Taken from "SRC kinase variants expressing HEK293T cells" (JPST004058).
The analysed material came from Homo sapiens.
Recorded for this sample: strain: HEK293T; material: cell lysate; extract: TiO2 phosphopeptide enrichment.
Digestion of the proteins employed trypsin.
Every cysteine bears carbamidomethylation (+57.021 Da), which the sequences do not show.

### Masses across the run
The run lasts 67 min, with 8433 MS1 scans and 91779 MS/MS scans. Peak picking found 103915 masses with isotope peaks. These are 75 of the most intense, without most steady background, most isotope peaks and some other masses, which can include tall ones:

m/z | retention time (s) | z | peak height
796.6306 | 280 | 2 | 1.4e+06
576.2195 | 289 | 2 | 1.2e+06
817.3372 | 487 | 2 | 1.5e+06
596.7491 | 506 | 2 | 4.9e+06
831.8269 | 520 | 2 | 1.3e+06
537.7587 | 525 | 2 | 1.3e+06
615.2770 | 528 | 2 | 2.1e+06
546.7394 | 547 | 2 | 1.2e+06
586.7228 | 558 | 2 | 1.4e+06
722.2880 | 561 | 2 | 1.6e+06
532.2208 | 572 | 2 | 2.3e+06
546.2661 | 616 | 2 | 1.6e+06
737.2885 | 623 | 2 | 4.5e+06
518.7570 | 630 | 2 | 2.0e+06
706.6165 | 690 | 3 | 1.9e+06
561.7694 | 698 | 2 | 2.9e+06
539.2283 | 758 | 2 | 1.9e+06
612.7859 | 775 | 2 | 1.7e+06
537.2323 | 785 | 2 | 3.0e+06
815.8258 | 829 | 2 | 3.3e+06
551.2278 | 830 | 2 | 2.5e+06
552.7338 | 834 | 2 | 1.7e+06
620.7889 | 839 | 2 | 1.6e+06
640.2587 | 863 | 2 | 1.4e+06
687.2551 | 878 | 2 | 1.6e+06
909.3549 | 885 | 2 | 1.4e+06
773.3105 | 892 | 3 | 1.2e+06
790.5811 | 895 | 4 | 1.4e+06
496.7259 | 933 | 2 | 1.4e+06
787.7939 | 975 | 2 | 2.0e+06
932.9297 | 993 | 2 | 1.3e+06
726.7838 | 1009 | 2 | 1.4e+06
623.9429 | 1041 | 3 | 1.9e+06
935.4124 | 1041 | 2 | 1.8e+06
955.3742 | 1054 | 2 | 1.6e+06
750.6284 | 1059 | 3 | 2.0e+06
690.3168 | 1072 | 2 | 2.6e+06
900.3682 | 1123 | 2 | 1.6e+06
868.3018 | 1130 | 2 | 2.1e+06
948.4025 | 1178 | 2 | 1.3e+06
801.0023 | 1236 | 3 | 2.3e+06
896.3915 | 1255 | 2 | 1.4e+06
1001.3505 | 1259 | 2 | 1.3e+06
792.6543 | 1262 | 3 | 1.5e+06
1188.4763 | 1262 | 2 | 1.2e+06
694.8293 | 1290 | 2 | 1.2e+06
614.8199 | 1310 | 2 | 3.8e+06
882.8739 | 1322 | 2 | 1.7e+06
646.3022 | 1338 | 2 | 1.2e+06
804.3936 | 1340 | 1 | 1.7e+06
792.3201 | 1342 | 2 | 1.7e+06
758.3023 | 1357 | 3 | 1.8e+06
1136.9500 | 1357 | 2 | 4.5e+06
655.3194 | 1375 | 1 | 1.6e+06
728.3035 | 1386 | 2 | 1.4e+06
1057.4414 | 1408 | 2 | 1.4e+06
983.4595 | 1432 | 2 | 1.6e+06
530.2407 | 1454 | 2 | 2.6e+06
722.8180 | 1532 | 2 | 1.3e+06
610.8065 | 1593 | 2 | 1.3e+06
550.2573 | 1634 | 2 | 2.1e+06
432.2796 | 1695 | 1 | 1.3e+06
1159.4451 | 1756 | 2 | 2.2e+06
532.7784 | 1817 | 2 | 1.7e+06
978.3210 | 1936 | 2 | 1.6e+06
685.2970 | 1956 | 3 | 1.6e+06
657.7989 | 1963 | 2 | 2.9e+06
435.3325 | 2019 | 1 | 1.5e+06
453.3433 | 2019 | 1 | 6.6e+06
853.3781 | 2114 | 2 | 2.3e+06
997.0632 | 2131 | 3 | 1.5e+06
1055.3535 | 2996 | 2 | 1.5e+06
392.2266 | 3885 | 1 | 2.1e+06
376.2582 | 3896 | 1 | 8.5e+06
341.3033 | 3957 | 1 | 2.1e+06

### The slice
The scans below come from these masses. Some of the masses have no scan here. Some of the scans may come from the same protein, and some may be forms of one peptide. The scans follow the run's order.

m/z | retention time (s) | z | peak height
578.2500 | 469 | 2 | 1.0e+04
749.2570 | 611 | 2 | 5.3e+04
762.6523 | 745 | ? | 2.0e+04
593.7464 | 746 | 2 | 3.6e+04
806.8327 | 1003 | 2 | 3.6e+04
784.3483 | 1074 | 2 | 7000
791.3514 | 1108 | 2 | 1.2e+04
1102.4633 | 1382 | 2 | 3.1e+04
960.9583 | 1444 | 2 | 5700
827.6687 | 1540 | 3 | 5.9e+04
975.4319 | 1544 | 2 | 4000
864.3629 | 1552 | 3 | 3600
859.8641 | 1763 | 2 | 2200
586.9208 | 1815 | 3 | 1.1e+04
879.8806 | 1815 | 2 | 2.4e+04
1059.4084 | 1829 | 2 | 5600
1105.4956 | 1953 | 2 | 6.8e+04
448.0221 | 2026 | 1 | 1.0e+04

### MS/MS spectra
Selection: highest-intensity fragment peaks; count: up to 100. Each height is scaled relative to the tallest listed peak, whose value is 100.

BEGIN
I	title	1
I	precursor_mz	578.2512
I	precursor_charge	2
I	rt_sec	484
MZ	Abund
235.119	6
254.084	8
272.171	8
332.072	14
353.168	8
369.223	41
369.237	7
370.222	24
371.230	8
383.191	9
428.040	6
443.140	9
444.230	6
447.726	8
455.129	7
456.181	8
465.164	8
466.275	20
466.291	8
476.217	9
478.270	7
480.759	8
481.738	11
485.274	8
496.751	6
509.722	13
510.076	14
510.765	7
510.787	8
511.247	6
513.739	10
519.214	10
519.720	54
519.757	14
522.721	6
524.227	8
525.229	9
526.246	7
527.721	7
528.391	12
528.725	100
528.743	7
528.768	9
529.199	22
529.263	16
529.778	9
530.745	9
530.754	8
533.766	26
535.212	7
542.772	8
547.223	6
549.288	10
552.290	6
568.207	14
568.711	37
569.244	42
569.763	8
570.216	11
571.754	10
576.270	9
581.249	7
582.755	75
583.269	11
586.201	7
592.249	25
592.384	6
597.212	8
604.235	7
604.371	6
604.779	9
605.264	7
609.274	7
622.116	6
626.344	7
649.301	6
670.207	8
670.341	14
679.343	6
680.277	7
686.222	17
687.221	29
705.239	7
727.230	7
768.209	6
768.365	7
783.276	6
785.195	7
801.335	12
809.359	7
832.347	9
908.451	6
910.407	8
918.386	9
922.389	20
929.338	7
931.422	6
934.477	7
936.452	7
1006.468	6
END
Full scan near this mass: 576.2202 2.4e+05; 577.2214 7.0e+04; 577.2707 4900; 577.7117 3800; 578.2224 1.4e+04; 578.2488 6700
Fragment annotation: 272.171: y2+; 369.223: y3+; 466.275: y4+; 509.722: y10++; 235.119: b2+; 679.343: y7-H3PO4+; 592.249: b7-H3PO4+; 529.263: prec-H3PO4++; 569.244: prec-H2O++
Proposed peptides:
* HPSGGSS[Phospho]PPPR (prob. 45%)
* HPS[Phospho]GGSSPPPR (prob. 25%)
* HPSGGS[Phospho]SPPPR (prob. 15%)
Positional isomers that this scan does not fully resolve.

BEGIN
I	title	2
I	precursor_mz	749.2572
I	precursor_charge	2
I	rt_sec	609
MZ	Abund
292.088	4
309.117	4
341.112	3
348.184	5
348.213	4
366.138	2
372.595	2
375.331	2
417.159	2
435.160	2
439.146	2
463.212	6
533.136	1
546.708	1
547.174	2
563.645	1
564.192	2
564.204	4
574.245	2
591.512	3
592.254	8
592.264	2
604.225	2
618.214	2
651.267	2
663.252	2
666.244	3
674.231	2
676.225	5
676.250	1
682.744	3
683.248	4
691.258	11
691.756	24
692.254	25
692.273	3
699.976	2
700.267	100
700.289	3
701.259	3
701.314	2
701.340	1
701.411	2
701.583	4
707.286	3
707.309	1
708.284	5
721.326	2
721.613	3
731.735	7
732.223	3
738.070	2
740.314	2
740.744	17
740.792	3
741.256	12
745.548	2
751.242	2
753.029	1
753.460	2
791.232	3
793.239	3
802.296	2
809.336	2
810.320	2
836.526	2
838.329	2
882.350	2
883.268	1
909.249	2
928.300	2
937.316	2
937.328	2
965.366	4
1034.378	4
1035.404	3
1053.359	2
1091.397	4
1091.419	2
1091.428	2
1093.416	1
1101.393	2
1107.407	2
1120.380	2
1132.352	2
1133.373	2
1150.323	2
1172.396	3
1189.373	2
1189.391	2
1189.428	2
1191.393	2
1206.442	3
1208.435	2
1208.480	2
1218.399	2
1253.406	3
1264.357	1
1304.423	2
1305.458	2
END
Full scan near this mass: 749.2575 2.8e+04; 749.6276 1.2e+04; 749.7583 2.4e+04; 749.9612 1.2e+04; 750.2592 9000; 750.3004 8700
Fragment annotation: 592.264: y4+; 707.286: y5+; 937.328: y7+; 791.232: b7+; 574.245: y4-H2O+; 1034.378: y8-NH3+; 618.214: y10-H2O++; 676.225: y11-NH3++; 700.267: prec-H3PO4++; 740.744: prec-NH3++
Proposed peptides:
* EDSDNDDDT[Phospho]HVR (prob. 75%)
* none of these (prob. 25%)

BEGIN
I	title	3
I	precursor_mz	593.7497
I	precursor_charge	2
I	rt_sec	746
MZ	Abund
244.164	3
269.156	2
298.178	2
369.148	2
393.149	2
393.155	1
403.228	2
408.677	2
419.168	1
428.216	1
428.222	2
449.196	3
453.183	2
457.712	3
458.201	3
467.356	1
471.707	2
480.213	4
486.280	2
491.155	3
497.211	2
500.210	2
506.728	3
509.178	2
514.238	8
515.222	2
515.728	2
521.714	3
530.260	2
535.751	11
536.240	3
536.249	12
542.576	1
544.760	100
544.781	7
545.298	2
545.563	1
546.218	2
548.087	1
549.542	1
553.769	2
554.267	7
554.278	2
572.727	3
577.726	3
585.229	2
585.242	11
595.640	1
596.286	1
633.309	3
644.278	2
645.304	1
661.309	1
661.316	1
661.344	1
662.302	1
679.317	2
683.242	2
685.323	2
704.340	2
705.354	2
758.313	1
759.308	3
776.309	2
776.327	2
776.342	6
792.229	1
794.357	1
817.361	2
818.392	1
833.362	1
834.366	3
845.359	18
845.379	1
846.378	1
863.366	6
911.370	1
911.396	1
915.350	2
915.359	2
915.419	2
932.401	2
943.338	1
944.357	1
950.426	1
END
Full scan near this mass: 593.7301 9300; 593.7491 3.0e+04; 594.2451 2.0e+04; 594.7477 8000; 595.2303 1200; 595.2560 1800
Fragment annotation: 244.164: y2+; 915.359: y7+; 514.238: b4+; 661.309: b5+; 776.327: b6+; 943.338: b7+; 393.155: y3-H2O+; 428.216: y4-H3PO4+; 932.401: y8-H3PO4+; 369.148: b3-NH3+; 497.211: b4-NH3+; 644.278: b5-NH3+; 758.313: b6-H2O+; 759.308: b6-NH3+; 845.359: b7-H3PO4+; 471.707: b8-H3PO4++; 633.309: a5+; 544.760: prec-H3PO4++; 585.229: prec-NH3++
Proposed peptides:
* RDNQFDS[Phospho]PK (prob. 99%)

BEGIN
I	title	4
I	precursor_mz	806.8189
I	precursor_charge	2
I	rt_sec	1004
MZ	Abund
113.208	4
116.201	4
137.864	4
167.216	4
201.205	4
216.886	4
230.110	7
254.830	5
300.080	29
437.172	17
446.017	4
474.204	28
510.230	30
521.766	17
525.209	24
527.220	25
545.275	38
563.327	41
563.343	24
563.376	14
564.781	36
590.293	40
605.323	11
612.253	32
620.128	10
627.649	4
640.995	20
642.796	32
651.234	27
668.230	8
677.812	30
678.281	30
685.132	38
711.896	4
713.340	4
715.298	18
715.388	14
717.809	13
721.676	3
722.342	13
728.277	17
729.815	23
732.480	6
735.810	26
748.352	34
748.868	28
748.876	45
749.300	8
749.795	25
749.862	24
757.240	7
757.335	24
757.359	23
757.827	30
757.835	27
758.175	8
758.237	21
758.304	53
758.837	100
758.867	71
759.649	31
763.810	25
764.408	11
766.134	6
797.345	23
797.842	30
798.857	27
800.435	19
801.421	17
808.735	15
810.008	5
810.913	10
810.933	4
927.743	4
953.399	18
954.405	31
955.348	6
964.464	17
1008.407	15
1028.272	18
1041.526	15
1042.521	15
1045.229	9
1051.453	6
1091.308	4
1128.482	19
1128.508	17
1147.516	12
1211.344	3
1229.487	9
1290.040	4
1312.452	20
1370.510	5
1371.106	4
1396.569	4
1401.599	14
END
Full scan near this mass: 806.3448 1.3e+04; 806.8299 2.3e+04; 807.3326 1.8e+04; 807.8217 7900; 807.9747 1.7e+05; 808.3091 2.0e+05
Fragment annotation: no assignments
Proposed peptides: unidentified

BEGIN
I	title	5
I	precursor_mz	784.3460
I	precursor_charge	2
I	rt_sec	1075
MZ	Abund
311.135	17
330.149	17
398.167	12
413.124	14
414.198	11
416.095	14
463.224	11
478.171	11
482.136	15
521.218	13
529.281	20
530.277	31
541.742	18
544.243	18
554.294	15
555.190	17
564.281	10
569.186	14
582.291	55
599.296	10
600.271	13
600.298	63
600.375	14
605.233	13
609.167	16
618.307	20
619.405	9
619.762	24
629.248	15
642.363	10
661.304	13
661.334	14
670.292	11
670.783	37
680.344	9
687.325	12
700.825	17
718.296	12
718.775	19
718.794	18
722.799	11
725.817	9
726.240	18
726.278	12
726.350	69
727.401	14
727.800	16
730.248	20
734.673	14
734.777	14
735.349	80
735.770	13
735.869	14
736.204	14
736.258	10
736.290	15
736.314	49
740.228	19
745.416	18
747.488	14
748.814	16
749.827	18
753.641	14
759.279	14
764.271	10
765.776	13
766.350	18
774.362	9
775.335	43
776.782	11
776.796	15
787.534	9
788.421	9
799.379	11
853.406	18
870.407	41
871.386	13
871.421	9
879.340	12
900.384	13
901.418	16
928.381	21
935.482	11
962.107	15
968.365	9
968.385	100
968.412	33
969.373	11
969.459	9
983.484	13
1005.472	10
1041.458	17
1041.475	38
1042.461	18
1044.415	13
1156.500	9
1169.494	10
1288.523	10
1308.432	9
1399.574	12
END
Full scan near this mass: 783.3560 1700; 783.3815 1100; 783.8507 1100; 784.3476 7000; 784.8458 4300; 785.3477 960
Fragment annotation: 463.224: y4+; 968.385: y9+; 1399.574: y14+; 748.814: y15++; 600.298: b7+; 599.296: y6-H2O+; 600.271: y6-NH3+; 870.407: y9-H3PO4+; 983.484: y10-H3PO4+; 619.762: y12-NH3++; 582.291: b7-H2O+; 853.406: b10-H3PO4+; 1288.523: b14-H2O+; 735.349: prec-H3PO4++; 775.335: prec-H2O++
Proposed peptides:
* APSGSSLPSS[Phospho]PGSNSR (prob. 55%)
* APSGSSLPS[Phospho]SPGSNSR (prob. 25%)
* APSGSSLPSSPGS[Phospho]NSR (prob. 5%)
* APSGSSLPSSPGSNS[Phospho]R (prob. 5%)
Positional isomers that this scan does not fully resolve.

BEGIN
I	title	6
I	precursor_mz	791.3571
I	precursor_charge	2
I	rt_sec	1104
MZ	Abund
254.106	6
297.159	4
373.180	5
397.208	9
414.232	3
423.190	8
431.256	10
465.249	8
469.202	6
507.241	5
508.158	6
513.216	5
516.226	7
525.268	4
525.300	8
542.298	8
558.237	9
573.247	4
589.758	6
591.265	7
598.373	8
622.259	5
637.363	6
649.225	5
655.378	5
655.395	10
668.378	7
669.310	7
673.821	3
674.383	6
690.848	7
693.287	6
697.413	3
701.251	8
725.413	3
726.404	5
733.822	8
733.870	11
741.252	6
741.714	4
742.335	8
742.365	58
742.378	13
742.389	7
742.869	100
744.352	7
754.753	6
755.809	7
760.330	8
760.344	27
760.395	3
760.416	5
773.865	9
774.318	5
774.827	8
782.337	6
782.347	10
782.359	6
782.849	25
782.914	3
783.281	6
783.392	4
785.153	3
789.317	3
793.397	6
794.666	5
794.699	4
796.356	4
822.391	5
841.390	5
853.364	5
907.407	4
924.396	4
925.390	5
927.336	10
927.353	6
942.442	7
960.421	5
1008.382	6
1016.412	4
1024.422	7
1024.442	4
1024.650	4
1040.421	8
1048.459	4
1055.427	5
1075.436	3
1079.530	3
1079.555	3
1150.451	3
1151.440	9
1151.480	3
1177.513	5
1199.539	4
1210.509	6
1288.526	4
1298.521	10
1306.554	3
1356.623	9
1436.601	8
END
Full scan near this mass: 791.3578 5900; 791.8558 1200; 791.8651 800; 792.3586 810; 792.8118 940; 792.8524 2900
Fragment annotation: 760.330: y6+; 927.336: y7+; 1040.421: y8+; 414.232: b4+; 542.298: b5+; 655.378: b6+; 822.391: b7+; 1048.459: b9+; 1177.513: b10+; 1306.554: b11+; 516.226: y4-H2O+; 742.335: y6-H2O+; 942.442: y8-H3PO4+; 1150.451: y9-H2O+; 1151.440: y9-NH3+; 1199.539: y10-H3PO4+; 397.208: b4-NH3+; 525.268: b5-NH3+; 637.363: b6-H2O+; 1079.530: b10-H3PO4+; 1288.526: b11-H2O+; 669.310: b12-H3PO4++; 742.365: prec-H3PO4++; 782.347: prec-H2O++; 782.849: prec-NH3++; 742.869: prec-H3PO4++ M+1
Proposed peptides:
* GKVEQLS[Phospho]PEEEEK (prob. 99%)

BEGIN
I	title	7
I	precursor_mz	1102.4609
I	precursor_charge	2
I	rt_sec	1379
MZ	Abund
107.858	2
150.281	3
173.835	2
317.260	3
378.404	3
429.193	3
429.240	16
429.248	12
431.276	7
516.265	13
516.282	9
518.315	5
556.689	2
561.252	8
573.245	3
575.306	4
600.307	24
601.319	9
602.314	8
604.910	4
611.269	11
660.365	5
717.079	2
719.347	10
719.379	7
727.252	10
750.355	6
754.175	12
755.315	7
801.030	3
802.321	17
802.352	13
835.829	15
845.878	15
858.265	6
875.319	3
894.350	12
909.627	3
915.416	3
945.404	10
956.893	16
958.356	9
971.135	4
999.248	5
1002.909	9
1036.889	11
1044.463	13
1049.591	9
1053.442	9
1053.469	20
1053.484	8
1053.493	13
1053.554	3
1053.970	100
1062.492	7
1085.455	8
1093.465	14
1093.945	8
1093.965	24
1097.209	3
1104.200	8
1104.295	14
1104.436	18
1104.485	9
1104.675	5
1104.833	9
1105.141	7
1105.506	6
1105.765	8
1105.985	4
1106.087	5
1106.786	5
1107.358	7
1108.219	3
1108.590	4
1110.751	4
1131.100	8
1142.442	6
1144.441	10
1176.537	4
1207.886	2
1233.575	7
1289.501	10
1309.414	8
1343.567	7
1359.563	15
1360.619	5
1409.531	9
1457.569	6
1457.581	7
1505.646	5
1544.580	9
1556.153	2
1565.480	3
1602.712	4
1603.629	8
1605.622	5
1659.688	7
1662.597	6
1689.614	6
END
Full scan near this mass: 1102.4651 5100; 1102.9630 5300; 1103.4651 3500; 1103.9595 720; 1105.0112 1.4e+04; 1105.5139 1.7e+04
Fragment annotation: 429.248: y4+; 600.307: y6+; 915.416: y9+; 1062.492: y10+; 1176.537: y11+; 1457.569: y14+; 1544.580: y15+; 894.350: y18++; 516.265: b5+; 1142.442: b12+; 1289.501: b13+; 835.829: y17-H2O++; 1044.463: b12-H3PO4+; 1053.469: prec-H3PO4++; 1093.465: prec-H2O++; 1093.945: prec-NH3++; 1093.965: prec-H2O++ M+1
Proposed peptides:
* LSSEVSGSGS[Phospho]GNFGEEGNPQGK (prob. 85%)
* none of these (prob. 15%)

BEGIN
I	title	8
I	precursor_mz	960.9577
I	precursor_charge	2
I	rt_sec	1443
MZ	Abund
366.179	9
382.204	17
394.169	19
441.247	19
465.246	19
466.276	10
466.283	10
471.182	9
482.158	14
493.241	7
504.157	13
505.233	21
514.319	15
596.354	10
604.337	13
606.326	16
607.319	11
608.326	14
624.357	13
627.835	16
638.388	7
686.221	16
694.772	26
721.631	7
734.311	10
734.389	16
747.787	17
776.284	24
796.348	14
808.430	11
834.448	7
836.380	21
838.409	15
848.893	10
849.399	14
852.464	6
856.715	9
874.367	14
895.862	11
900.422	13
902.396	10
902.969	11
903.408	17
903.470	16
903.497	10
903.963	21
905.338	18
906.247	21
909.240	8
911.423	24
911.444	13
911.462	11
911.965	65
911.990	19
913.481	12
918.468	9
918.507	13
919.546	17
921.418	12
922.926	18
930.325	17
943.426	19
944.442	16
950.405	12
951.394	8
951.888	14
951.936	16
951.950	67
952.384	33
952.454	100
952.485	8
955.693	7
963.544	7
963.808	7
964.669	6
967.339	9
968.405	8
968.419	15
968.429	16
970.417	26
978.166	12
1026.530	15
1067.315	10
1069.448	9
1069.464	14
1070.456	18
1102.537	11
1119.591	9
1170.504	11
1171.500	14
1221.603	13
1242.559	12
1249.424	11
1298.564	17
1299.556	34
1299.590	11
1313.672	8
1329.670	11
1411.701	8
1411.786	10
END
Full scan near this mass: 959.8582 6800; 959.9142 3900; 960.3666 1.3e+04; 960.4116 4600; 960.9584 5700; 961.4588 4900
Fragment annotation: 968.405: y9+; 1069.448: y10+; 1170.504: y11+; 1298.564: y13+; 852.464: b9+; 441.247: y4-H2O+; 950.405: y9-H2O+; 951.394: y9-NH3+; 1313.672: y14-H3PO4+; 394.169: b4-NH3+; 493.241: b5-NH3+; 606.326: b6-NH3+; 734.389: b8-NH3+; 834.448: b9-H2O+; 1119.591: b12-H2O+; 1221.603: b13-NH3+; 911.965: prec-H3PO4++; 951.950: prec-H2O++; 952.454: prec-NH3++; 1171.500: y11+ M+1
Proposed peptides:
* QPGQVIGATTPSTGS[Phospho]PTNK (prob. 60%)
* QPGQVIGATTPSTGSPT[Phospho]NK (prob. 10%)
* QPGQVIGATTPS[Phospho]TGSPTNK (prob. 10%)
* QPGQVIGATTPST[Phospho]GSPTNK (prob. 5%)
Positional isomers that this scan does not fully resolve.

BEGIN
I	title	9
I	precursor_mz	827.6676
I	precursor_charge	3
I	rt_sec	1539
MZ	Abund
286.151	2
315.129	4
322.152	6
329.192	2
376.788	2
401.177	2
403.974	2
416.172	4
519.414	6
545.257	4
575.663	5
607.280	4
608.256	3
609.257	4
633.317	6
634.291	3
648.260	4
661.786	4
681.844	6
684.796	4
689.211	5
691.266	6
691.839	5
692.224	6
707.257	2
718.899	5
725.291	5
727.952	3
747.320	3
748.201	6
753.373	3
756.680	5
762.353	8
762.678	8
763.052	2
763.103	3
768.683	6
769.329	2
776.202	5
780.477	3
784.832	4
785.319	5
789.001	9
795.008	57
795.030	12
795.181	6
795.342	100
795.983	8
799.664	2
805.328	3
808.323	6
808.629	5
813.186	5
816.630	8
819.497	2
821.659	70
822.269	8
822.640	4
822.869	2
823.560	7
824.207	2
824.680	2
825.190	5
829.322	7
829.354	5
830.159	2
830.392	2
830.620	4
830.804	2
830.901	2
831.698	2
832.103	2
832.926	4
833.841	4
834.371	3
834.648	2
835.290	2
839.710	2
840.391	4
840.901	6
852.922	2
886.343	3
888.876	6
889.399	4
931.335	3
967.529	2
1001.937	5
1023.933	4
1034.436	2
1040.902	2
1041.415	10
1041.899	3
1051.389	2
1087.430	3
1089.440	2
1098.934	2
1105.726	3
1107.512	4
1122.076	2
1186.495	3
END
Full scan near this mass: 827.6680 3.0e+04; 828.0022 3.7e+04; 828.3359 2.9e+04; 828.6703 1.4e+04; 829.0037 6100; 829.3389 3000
Fragment annotation: 648.260: y9++; 888.876: y14++; 1040.902: y16++; 286.151: b2+; 401.177: b3+; 1087.430: b9+; 1186.495: b10+; 1089.440: y17-H2O++; 795.008: prec-H3PO4+++; 821.659: prec-H2O+++; 795.342: prec-H3PO4+++ M+1
Proposed peptides:
* ERDHS[Phospho]PTPSVFNS[Phospho]DEERYR (prob. 55%)
* ERDHS[Phospho]PTPSVFNSDEERY[Phospho]R (prob. 30%)
* none of these (prob. 15%)
Positional isomers that this scan does not fully resolve.

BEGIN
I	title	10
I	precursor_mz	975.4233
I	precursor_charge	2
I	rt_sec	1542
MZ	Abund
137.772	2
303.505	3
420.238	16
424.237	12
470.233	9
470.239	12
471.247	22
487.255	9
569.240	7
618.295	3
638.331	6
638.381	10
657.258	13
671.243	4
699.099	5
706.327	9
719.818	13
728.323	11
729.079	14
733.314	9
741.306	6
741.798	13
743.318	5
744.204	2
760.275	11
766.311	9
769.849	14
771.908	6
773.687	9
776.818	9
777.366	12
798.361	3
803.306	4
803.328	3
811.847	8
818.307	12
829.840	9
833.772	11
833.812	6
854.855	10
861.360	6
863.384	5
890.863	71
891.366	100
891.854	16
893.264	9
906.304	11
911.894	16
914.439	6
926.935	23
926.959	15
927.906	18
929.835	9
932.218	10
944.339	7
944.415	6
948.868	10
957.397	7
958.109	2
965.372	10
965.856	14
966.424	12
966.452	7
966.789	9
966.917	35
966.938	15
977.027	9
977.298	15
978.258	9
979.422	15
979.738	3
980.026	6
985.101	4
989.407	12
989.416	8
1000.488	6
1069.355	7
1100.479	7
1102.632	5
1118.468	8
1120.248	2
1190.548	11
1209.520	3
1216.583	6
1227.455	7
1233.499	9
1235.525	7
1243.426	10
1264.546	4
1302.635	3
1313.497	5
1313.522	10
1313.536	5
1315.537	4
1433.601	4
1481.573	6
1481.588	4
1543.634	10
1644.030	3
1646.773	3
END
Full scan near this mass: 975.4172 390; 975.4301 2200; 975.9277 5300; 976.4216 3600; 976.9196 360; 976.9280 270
Fragment annotation: 618.295: y5+; 733.314: y6+; 861.360: y7+; 989.416: y8+; 1118.468: y9+; 1233.499: y10+; 1433.601: y12+; 854.855: y15++; 1100.479: y9-H2O+; 944.415: b9-NH3+; 1315.537: b12-NH3+; 1543.634: b14-NH3+; 966.424: prec-H2O++; 966.917: prec-NH3++
Proposed peptides:
* QLGSMSLDEQQDNNNEK (prob. 90%)

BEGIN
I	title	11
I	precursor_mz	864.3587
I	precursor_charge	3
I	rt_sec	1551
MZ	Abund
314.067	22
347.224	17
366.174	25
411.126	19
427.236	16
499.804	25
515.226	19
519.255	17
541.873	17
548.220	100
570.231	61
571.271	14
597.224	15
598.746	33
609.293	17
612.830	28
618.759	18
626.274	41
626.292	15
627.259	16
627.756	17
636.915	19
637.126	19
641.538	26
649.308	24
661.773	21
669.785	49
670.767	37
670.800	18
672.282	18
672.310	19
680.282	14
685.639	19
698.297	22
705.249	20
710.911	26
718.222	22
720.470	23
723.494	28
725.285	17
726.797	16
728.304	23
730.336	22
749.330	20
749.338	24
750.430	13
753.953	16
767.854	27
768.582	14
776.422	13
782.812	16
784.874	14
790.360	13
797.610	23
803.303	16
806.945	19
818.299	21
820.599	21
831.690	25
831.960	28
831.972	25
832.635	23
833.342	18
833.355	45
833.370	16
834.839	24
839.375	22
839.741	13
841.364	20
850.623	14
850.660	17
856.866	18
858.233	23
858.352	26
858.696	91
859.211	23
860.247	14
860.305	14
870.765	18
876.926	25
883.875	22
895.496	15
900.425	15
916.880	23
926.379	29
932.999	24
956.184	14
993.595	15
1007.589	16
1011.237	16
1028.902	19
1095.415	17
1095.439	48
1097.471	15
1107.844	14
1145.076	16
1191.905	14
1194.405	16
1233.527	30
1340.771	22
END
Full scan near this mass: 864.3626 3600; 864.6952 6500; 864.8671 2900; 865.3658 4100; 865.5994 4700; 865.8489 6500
Fragment annotation: 730.336: y6+; 1095.439: y9+; 548.220: y9++; 598.746: y10++; 627.259: y11++; 670.767: y12++; 833.355: y15++; 725.285: b6+; 926.379: b8+; 626.274: b11++; 669.785: b12++; 698.297: b13++; 661.773: y12-H2O++; 1233.527: b11-H2O+; 649.308: b13-H3PO4++; 839.375: b16-NH3++; 1028.902: b19-NH3++; 831.690: prec-H3PO4+++; 858.352: prec-H2O+++; 858.696: prec-NH3+++; 571.271: int(PDISGT); 627.756: y11++ M+1
Proposed peptides:
* S[Phospho]RSLSNSNPDISGTPTS[Phospho]PDDEVR (prob. 35%)
* SRSLS[Phospho]NSNPDISGTPTS[Phospho]PDDEVR (prob. 20%)
* SRS[Phospho]LSNSNPDISGTPTS[Phospho]PDDEVR (prob. 15%)
* SRSLSNS[Phospho]NPDISGTPTS[Phospho]PDDEVR (prob. 10%)
* none of these (prob. 20%)
Positional isomers that this scan does not fully resolve.

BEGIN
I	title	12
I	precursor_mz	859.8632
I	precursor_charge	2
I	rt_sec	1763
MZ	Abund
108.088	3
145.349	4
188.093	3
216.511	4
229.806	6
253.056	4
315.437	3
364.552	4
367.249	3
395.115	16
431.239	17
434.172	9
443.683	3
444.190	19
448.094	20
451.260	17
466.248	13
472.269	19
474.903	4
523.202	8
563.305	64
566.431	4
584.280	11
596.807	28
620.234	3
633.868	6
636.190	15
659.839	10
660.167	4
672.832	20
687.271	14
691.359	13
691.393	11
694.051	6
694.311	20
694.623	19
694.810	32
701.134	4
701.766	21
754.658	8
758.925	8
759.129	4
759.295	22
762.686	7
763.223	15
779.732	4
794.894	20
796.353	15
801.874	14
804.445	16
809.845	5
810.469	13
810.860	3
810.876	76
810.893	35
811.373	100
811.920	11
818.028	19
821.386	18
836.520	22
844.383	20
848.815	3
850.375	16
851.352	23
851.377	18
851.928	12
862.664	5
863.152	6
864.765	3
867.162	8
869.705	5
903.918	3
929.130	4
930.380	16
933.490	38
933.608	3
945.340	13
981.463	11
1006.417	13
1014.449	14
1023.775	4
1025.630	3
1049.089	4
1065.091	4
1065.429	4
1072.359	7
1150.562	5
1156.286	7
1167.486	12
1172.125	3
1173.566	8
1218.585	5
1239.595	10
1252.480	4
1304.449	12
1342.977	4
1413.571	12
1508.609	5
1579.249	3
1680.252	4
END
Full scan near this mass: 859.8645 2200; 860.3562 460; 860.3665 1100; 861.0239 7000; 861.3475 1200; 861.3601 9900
Fragment annotation: 466.248: y4+; 563.305: y5+; 691.359: y6+; 804.445: y7+; 933.490: y8+; 930.380: b8-H3PO4+; 810.876: prec-H3PO4++; 851.352: prec-NH3++; 811.373: prec-H3PO4++ M+1
Proposed peptides:
* S[Phospho]ESWSEELQPGHPR (prob. 85%)
* none of these (prob. 15%)

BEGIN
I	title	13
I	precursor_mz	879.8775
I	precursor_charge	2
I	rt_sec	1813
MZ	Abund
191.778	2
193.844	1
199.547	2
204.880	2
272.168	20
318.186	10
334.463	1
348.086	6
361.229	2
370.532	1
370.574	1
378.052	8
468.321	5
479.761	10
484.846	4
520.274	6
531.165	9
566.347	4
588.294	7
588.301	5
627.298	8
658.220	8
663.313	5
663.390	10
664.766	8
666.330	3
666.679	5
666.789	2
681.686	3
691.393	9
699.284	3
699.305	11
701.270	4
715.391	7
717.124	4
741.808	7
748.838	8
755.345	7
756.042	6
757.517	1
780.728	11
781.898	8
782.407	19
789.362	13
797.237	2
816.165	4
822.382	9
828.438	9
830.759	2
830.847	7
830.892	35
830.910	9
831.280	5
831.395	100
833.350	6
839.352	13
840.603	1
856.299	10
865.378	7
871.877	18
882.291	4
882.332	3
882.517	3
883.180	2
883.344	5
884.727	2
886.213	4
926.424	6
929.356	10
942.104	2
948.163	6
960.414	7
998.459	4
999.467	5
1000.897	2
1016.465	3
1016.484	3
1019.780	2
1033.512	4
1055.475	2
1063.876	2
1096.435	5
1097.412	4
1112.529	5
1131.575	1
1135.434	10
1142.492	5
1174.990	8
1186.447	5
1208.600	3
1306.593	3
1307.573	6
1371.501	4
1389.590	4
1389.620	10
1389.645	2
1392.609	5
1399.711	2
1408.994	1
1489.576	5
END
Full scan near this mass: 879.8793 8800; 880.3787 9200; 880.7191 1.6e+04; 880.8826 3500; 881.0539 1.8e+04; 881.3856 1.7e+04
Fragment annotation: 272.168: y2+; 663.313: y5+; 741.808: y12++; 1096.435: b9+; 1306.593: b11+; 789.362: y7-H3PO4+; 926.424: y8-H3PO4+; 1055.475: y9-H3PO4+; 1135.434: y9-H2O+; 1142.492: y10-H3PO4+; 588.301: b5-H2O+; 998.459: b9-H3PO4+; 1208.600: b11-H3PO4+; 1389.620: b12-H3PO4+; 830.892: prec-H3PO4++; 999.467: b9-H3PO4+ M+1
Proposed peptides:
* IYLESEHGS[Phospho]PLT[Phospho]PR (prob. 85%)
* none of these (prob. 15%)

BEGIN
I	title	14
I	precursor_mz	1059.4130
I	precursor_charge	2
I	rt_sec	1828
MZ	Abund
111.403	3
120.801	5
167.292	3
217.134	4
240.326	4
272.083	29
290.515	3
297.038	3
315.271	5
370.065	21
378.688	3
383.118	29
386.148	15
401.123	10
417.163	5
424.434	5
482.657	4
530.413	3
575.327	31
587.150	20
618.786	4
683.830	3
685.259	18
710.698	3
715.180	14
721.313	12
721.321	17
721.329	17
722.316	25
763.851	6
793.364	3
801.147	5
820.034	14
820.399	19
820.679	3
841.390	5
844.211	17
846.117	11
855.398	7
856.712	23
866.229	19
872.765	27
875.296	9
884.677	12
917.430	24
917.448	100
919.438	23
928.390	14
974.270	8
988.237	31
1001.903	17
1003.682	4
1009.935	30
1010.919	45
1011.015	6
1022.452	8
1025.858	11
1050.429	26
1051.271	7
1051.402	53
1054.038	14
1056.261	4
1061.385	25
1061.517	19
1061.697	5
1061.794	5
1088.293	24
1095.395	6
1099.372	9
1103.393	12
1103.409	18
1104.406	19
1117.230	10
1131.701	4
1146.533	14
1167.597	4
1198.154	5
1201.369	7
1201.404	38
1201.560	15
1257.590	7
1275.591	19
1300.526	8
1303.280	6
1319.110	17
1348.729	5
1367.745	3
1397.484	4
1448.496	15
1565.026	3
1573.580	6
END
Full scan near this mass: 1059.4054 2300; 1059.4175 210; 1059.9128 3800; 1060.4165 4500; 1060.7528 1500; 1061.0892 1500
Fragment annotation: 721.321: y6+; 820.399: y7+; 917.448: y8+; 370.065: b3+; 715.180: b6+; 844.211: b7+; 1088.293: b9+; 1201.369: b10+; 1397.484: b12+; 1257.590: y11-NH3+; 272.083: b3-H3PO4+; 401.123: b4-H3PO4+; 875.296: b8-H3PO4+; 1103.409: b10-H3PO4+; 1104.406: b10-H3PO4+ M+1
Proposed peptides:
* S[Phospho]DSESEEEDLPVGEEVCK (prob. 85%)
* SDS[Phospho]ESEEEDLPVGEEVCK (prob. 10%)
Positional isomers that this scan does not fully resolve.

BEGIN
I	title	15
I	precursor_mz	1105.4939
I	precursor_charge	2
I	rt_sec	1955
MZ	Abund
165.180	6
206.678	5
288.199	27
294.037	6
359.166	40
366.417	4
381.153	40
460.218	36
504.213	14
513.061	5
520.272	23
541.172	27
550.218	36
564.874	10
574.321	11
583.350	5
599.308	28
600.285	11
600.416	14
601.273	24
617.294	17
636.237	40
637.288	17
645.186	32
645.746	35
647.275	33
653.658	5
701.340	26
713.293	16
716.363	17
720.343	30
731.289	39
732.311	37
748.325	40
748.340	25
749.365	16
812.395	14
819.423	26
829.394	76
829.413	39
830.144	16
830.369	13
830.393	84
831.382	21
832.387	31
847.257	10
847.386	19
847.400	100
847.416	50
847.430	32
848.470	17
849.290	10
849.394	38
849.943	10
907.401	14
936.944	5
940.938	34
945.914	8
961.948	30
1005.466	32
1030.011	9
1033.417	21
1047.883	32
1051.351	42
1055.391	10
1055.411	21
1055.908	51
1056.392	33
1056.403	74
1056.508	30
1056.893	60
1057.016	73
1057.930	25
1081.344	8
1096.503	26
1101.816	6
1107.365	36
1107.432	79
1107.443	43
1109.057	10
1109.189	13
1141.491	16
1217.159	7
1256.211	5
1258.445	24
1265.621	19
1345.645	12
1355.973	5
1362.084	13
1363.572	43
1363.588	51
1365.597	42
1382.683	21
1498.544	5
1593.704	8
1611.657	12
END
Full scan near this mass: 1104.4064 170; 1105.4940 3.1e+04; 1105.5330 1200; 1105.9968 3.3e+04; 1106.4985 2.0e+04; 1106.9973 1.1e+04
Fragment annotation: 288.199: y2+; 907.401: y7+; 1363.588: y12+; 1593.704: y14+; 504.213: b5+; 617.294: b6+; 748.325: b7+; 847.400: b8+; 1033.417: y9-H2O+; 1265.621: y12-H3PO4+; 731.289: b7-NH3+; 829.394: b8-H2O+; 830.369: b8-NH3+; 1056.508: prec-H3PO4++; 1096.503: prec-H2O++; 1057.016: prec-H3PO4++ M+1
Proposed peptides:
* NSSQSLMVPQSGSPEPES[Phospho]IR (prob. 80%)
* NSSQSLMVPQSGS[Phospho]PEPESIR (prob. 5%)
Positional isomers that this scan does not fully resolve.

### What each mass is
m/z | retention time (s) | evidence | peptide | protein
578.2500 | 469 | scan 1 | HPSGGSS[Phospho]PPPR (site uncertain) | PLEKHA7
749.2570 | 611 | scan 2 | EDSDNDDDT[Phospho]HVR (uncertain) | IRS4, if the peptide is right
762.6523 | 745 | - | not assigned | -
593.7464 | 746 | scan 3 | RDNQFDS[Phospho]PK | IRS4
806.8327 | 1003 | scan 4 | not assigned | -
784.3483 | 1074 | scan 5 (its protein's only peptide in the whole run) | APSGSSLPSS[Phospho]PGSNSR (site uncertain) | BTBD9 (rests on one peptide)
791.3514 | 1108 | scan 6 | GKVEQLS[Phospho]PEEEEK | FOS
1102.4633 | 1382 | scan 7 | LSSEVSGSGS[Phospho]GNFGEEGNPQGK | IRS4
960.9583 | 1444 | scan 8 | QPGQVIGATTPSTGS[Phospho]PTNK (site uncertain) | YEATS2
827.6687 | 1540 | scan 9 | ERDHS[Phospho]PTPSVFNS[Phospho]DEERYR (site uncertain) | FIP1L1
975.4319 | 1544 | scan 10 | QLGSMSLDEQQDNNNEK | DCAF6 (or a close relative)
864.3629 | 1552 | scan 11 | S[Phospho]RSLSNSNPDISGTPTS[Phospho]PDDEVR (site uncertain) | DOCK7
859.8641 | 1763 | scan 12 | S[Phospho]ESWSEELQPGHPR | JCAD
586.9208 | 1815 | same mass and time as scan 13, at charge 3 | IYLESEHGS[Phospho]PLT[Phospho]PR | BCL11A
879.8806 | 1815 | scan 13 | IYLESEHGS[Phospho]PLT[Phospho]PR | BCL11A
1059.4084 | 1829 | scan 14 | S[Phospho]DSESEEEDLPVGEEVCK (site uncertain) | IRS4
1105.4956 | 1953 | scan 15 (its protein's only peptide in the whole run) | NSSQSLMVPQSGSPEPES[Phospho]IR (site uncertain) | MPDZ (rests on one peptide)
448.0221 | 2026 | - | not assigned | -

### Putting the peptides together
- Scans 3, 7 and 14: 3 peptides of Insulin receptor substrate 4 (IRS4, O14654). These scans cover residues 64-81, 456-477 and 1246-1254 of its 1257 residues. Scan 2 may belong here too.